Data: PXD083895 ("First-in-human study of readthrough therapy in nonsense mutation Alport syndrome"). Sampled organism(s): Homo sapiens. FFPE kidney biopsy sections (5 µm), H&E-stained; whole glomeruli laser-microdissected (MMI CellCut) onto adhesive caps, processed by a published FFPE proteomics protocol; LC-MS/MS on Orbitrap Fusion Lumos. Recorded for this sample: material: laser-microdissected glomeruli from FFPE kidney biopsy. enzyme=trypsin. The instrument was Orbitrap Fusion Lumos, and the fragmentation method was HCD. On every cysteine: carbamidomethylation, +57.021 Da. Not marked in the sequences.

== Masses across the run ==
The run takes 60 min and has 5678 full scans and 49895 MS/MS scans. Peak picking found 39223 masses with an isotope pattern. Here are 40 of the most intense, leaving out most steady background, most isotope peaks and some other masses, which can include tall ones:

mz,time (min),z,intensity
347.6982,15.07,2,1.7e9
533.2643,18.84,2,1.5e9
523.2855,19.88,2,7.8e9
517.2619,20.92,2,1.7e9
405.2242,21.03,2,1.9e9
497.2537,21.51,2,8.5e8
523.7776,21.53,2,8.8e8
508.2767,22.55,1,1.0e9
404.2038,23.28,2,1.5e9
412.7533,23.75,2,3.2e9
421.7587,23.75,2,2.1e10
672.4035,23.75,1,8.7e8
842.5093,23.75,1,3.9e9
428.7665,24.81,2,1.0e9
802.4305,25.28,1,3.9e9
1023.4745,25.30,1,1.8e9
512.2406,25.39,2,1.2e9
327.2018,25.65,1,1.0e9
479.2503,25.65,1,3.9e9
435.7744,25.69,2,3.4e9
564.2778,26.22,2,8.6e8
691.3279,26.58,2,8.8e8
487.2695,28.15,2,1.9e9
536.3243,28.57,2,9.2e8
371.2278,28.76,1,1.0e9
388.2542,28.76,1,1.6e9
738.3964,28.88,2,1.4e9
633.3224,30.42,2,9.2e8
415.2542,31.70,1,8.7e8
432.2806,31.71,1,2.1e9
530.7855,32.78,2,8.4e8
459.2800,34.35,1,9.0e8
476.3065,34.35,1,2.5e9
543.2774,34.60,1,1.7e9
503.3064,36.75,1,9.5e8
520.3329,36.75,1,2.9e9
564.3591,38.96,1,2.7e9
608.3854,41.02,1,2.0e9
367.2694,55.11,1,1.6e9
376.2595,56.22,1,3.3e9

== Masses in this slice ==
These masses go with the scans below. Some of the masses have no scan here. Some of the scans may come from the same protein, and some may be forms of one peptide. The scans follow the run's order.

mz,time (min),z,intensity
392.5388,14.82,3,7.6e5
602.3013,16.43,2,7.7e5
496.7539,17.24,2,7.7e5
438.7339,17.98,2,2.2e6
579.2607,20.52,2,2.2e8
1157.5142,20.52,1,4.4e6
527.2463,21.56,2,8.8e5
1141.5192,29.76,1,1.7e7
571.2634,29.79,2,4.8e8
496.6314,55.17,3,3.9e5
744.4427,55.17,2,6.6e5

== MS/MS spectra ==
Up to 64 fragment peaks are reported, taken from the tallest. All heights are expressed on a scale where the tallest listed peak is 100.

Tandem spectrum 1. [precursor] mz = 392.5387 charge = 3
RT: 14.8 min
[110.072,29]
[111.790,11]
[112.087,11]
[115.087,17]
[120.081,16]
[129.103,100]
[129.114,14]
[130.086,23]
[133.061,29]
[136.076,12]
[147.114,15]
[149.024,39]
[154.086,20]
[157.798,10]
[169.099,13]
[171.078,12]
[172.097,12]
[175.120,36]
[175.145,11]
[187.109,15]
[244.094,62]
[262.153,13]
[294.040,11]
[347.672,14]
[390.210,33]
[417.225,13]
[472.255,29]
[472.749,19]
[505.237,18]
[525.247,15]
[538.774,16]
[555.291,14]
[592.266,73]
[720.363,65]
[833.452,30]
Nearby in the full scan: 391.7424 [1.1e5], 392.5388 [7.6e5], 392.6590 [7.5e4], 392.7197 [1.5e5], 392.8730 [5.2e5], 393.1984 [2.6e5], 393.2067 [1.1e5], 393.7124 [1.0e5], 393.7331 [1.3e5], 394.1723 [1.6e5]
Fragment ions: 175.120 = y1 +R, 262.153 = y2 +S, 390.210 = y3 +Q, 505.237 = y4 +D, 592.266 = y5 +S, 720.363 = y6 +K, 833.452 = y7 +L, 417.225 = y7++, 538.774 = y9++ +DQ, 472.255 = y8-H2O++, 472.749 = y8-NH3++, 187.109 = a2, 244.094 = int DQ, 112.087 = imm R-NH3, 129.114 = imm R
Assignment: VDQLKSDQSR
ID confidence: near certain
Source protein: Keratin, type II cytoskeletal 1 (KRT1, P04264) (or a close relative), a common contaminant

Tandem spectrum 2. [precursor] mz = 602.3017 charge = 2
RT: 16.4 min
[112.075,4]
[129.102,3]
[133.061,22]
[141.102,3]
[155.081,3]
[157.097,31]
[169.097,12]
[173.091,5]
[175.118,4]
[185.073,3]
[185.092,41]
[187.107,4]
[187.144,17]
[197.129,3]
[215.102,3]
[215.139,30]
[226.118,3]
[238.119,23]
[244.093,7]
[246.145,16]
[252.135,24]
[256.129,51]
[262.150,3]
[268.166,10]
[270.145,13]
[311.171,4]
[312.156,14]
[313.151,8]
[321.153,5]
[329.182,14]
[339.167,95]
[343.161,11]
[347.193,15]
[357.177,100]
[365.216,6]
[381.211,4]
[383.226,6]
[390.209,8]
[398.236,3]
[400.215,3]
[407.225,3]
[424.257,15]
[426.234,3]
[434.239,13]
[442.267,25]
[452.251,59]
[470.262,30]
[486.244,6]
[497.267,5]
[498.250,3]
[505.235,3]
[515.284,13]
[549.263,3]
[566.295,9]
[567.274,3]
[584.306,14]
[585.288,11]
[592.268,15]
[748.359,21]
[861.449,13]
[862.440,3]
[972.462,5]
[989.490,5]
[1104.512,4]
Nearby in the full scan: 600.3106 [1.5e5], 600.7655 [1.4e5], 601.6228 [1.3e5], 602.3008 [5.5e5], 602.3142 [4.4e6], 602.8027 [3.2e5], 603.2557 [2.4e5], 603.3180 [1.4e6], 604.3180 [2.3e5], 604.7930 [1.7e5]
Fragment ions: 175.118 = y1 +R, 262.150 = y2 +S, 390.209 = y3 +Q, 505.235 = y4 +D, 592.268 = y5 +S, 748.359 = y6 +K[Formyl], 861.449 = y7 +L, 989.490 = y8 +Q, 1104.512 = y9 +D, 215.102 = b2 +VD, 343.161 = b3 +Q, 972.462 = y8-NH3, 486.244 = y8-H2O++, 187.107 = a2
Assignment: VDQLK[Formyl]SDQSR
ID confidence: toss-up
Source protein: Keratin, type II cytoskeletal 1 (KRT1, P04264) (or a close relative), a common contaminant, if the peptide is right

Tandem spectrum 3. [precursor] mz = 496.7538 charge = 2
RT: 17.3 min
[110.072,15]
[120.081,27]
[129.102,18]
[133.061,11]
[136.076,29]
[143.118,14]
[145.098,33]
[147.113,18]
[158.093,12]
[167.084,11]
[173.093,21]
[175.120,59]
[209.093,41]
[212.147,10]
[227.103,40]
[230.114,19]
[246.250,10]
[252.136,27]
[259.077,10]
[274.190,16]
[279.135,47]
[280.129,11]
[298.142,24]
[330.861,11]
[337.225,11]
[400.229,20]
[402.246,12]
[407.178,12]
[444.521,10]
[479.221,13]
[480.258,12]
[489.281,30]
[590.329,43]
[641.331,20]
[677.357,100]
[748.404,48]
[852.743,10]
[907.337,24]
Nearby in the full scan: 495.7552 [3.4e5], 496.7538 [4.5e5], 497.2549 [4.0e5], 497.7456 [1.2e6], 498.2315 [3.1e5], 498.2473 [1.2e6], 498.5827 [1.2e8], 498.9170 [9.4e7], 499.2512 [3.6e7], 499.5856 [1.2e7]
Fragment ions: 175.120 = y1 +R, 274.190 = y2 +V, 402.246 = y3 +Q, 489.281 = y4 +S, 590.329 = y5 +T, 677.357 = y6 +S, 748.404 = y7 +A, 158.093 = y1-NH3, 227.103 = b2-H2O, 298.142 = b3-H2O, 145.098 = int TA-CO, 173.093 = int TA
Assignment: [Acetyl]-TTASTSQVR
ID confidence: near certain
Source protein: Ferritin heavy chain (FTH1, P02794)

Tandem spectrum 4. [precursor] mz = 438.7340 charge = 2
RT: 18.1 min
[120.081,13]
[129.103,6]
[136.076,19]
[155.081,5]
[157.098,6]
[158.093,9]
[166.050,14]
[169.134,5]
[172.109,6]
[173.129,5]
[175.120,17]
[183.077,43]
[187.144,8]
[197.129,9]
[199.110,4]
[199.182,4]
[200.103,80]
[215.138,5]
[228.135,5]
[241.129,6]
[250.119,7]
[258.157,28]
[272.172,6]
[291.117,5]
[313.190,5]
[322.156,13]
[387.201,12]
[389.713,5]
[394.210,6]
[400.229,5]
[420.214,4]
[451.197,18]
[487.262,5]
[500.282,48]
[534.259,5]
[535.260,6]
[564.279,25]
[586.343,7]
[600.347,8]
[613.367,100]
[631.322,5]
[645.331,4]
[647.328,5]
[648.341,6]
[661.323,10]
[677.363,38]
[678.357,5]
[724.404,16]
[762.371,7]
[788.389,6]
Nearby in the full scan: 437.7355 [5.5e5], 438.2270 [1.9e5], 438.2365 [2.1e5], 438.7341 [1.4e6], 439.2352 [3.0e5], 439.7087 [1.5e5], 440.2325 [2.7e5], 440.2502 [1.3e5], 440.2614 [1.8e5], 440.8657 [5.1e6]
Fragment ions: 175.120 = y1 +R, 322.156 = y2 +M[Oxidation], 451.197 = y3 +E, 564.279 = y4 +L, 677.363 = y5 +I, 200.103 = b2 +AQ, 313.190 = b3 +I, 158.093 = y1-NH3, 258.157 = y2-CH4SO, 387.201 = y3-CH4SO, 500.282 = y4-CH4SO, 613.367 = y5-CH4SO, 788.389 = y6-NH3, 394.210 = y6-H2O++, 183.077 = b2-NH3, 172.109 = a2
Assignment: AQILEM[Oxidation]R
ID confidence: near certain
Source protein: Serpin B12 (SERPINB12, Q96P63) (or a close relative)

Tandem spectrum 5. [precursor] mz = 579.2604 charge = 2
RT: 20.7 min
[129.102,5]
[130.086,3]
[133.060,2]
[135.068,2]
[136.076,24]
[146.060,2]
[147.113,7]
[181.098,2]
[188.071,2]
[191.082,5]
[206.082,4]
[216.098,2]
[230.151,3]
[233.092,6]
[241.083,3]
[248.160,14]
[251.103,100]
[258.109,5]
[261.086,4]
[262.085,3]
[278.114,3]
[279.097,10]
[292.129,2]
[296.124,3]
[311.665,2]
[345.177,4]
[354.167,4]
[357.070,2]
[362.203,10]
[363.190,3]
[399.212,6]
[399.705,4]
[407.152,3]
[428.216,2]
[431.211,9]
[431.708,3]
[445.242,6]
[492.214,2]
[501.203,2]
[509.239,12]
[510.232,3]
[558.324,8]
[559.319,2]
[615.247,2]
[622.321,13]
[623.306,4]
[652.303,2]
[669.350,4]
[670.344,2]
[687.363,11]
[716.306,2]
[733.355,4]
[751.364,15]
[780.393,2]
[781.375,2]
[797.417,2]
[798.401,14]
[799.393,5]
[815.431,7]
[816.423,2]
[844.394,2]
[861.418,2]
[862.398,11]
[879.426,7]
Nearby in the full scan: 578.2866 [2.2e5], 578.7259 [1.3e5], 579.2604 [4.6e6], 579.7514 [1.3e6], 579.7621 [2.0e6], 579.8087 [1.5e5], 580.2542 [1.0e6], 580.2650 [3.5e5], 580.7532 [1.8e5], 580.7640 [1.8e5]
Fragment ions: 147.113 = y1 +K, 248.160 = y2 +T, 362.203 = y3 +N, 509.239 = y4 +M[Oxidation], 622.321 = y5 +L, 311.665 = y5++, 751.364 = y6 +E, 879.426 = y7 +Q, 279.097 = b2 +DY, 407.152 = b3 +Q, 129.102 = y1-H2O, 130.086 = y1-NH3, 230.151 = y2-H2O, 345.177 = y3-NH3, 445.242 = y4-CH4SO, 492.214 = y4-NH3, 558.324 = y5-CH4SO, 687.363 = y6-CH4SO, 733.355 = y6-H2O, 815.431 = y7-CH4SO, 861.418 = y7-H2O, 862.398 = y7-NH3, 431.211 = y7-H2O++, 431.708 = y7-NH3++, 261.086 = b2-H2O, 251.103 = a2, 216.098 = int NT, 258.109 = int QE, 262.085 = int M[Oxidation]N, 292.129 = int YQ, 136.076 = imm Y
Assignment: DYQELM[Oxidation]NTK
ID confidence: near certain
Source protein: Keratin, type II cytoskeletal 1 (KRT1, P04264) (or a close relative), a common contaminant

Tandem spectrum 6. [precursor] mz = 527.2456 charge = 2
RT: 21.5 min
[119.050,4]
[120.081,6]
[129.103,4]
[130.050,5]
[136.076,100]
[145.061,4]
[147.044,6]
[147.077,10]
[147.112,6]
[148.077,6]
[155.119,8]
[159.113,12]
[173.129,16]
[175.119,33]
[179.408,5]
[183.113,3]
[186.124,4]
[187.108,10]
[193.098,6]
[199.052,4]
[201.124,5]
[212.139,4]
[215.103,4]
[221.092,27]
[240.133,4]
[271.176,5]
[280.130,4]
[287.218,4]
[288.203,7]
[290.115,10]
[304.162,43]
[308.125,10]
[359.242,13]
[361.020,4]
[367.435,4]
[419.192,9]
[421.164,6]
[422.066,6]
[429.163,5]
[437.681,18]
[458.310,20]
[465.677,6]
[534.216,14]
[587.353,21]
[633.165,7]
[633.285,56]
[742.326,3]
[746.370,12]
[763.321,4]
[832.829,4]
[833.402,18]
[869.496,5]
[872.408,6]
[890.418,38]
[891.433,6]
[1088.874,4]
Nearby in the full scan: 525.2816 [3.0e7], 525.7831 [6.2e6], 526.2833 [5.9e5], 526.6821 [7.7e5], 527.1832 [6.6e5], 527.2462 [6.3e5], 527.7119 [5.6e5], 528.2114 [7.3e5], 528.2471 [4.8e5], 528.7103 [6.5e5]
Fragment ions: 175.119 = y1 +R, 304.162 = y2 +E, 419.192 = y3 +D, 534.216 = y4 +D, 633.285 = y5 +V, 746.370 = y6 +I, 833.402 = y7 +S, 890.418 = y8 +G, 221.092 = b2 +YG, 308.125 = b3 +S, 872.408 = y8-H2O, 290.115 = b3-H2O, 193.098 = a2, 280.130 = a3, 145.061 = int GS, 173.129 = int SI-CO, 183.113 = int SI-H2O, 187.108 = int VD-CO, 201.124 = int SI, 215.103 = int VD, 136.076 = imm Y
Assignment: YGSIVDDER
ID confidence: near certain
Source protein: Ras GTPase-activating-like protein IQGAP2 (IQGAP2, Q13576)

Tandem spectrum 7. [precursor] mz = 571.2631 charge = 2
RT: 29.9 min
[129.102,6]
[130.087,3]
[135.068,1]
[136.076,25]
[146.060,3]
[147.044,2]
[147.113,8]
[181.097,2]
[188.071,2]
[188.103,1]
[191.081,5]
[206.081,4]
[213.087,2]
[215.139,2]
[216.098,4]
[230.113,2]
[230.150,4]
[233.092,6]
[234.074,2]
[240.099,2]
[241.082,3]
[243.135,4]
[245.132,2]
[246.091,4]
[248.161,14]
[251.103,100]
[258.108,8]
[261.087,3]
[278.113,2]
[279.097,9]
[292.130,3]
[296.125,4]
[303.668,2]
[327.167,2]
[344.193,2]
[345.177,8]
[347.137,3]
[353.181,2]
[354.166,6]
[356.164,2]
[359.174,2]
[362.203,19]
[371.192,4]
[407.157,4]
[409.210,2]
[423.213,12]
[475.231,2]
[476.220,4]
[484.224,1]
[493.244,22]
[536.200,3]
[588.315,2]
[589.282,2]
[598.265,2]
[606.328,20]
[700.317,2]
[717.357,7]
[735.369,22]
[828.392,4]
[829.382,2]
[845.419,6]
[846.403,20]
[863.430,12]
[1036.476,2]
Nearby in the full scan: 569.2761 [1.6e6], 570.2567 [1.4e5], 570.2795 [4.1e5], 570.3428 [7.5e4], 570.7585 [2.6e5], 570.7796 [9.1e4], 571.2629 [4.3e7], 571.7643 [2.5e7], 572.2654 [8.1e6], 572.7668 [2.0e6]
Relative to scan 5, the neutral mass is about 15.99 Da lighter. Recurring here: scan 5's b2, b3, y1, y2 and y3. Moved by the same mass, divided by the ion's charge: that scan's y4 to 493.244, y5 to 606.328, y5++ to 303.668, y6 to 735.369, y7 to 863.430.
Fragment ions: 147.113 = y1 +K, 248.161 = y2 +T, 362.203 = y3 +N, 493.244 = y4 +M, 606.328 = y5 +L, 303.668 = y5++, 735.369 = y6 +E, 863.430 = y7 +Q, 279.097 = b2 +DY, 407.157 = b3 +Q, 536.200 = b4 +E, 129.102 = y1-H2O, 130.087 = y1-NH3, 230.150 = y2-H2O, 344.193 = y3-H2O, 345.177 = y3-NH3, 475.231 = y4-H2O, 476.220 = y4-NH3, 588.315 = y5-H2O, 717.357 = y6-H2O, 845.419 = y7-H2O, 846.403 = y7-NH3, 423.213 = y7-H2O++, 261.087 = b2-H2O, 251.103 = a2, 188.103 = int NT-CO, 215.139 = int EL-CO, 216.098 = int NT, 230.113 = int QE-CO, 240.099 = int QE-H2O, 243.135 = int EL, 245.132 = int LM, 246.091 = int MN, 258.108 = int QE, 292.130 = int YQ, 347.137 = int MNT, 353.181 = int QEL-H2O, 359.174 = int LMN, 371.192 = int QEL, 136.076 = imm Y
Assignment: DYQELMNTK
ID confidence: near certain
Source protein: Keratin, type II cytoskeletal 1 (KRT1, P04264) (or a close relative), a common contaminant

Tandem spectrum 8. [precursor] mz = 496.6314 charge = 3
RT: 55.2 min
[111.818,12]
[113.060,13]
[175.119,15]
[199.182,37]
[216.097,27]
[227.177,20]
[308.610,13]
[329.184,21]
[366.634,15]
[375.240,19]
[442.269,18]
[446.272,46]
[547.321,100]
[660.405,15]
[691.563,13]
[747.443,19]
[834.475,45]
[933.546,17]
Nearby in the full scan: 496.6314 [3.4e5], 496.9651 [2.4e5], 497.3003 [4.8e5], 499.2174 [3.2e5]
Fragment ions: 175.119 = y1 +R, 375.240 = y3 +SL, 446.272 = y4 +A, 547.321 = y5 +T, 660.405 = y6 +I, 747.443 = y7 +S, 834.475 = y8 +S, 933.546 = y9 +V, 227.177 = b2 +LI, 442.269 = b4 +SQ, 199.182 = a2, 329.184 = int ISQ
Assignment: LISQIVSSITASLR
ID confidence: near certain
Source protein: Tubulin alpha-1B chain (TUBA1B, P68363) (or a close relative)

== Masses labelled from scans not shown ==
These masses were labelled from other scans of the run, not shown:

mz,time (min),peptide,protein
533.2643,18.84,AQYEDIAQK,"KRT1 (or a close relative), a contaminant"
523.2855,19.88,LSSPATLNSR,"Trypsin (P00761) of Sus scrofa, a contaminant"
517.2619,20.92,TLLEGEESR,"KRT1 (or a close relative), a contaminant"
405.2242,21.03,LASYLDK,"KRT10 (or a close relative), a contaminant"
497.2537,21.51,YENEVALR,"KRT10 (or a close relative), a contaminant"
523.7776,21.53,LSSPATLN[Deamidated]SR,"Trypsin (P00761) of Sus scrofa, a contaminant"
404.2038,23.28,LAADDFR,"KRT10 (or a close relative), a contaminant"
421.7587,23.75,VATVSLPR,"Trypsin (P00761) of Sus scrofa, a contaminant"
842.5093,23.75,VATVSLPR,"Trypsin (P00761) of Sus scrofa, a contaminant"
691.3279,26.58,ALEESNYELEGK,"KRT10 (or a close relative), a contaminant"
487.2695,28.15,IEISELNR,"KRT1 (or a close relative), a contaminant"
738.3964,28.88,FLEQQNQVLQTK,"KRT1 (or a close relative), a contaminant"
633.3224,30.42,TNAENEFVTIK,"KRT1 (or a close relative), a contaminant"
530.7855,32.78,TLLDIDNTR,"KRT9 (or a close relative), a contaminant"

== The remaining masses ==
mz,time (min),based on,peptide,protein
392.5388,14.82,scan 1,VDQLKSDQSR,"KRT1 (or a close relative), a contaminant"
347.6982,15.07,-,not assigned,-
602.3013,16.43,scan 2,VDQLK[Formyl]SDQSR (only a guess),"KRT1 (or a close relative), a contaminant, if the peptide is right"
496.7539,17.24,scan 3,[Acetyl]-TTASTSQVR,FTH1
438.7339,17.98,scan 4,AQILEM[Oxidation]R,SERPINB12 (or a close relative)
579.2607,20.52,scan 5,DYQELM[Oxidation]NTK,"KRT1 (or a close relative), a contaminant"
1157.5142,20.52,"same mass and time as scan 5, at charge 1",DYQELM[Oxidation]NTK,"KRT1 (or a close relative), a contaminant"
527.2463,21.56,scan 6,YGSIVDDER,IQGAP2
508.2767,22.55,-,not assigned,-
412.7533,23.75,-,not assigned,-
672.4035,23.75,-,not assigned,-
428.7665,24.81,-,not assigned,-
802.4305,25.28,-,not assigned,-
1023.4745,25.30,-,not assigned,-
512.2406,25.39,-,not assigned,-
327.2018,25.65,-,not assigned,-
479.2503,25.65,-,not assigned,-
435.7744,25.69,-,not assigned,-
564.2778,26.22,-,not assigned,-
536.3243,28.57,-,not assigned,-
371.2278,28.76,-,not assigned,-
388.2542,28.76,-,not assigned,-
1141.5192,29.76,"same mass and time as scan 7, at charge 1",DYQELMNTK,"KRT1 (or a close relative), a contaminant"
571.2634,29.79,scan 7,DYQELMNTK,"KRT1 (or a close relative), a contaminant"
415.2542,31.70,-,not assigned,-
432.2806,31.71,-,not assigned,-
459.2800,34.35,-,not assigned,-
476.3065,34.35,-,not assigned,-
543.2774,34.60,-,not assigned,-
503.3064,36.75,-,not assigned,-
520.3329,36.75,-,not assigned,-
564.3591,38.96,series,"likely an ethoxylated polymer, in a series 44.026 Da apart in neutral mass",-
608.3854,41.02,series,"likely an ethoxylated polymer, in a series 44.026 Da apart in neutral mass",-
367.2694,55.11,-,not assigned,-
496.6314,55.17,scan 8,LISQIVSSITASLR,TUBA1B (or a close relative)
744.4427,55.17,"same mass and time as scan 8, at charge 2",LISQIVSSITASLR,TUBA1B (or a close relative)
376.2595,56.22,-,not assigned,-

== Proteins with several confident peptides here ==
- Scans 1, 5 and 7: 2 peptides of Keratin, type II cytoskeletal 1 (KRT1, P04264), a common contaminant. These scans cover residues 242-251 and 464-472 of its 644 residues. Scan 2 may belong here too.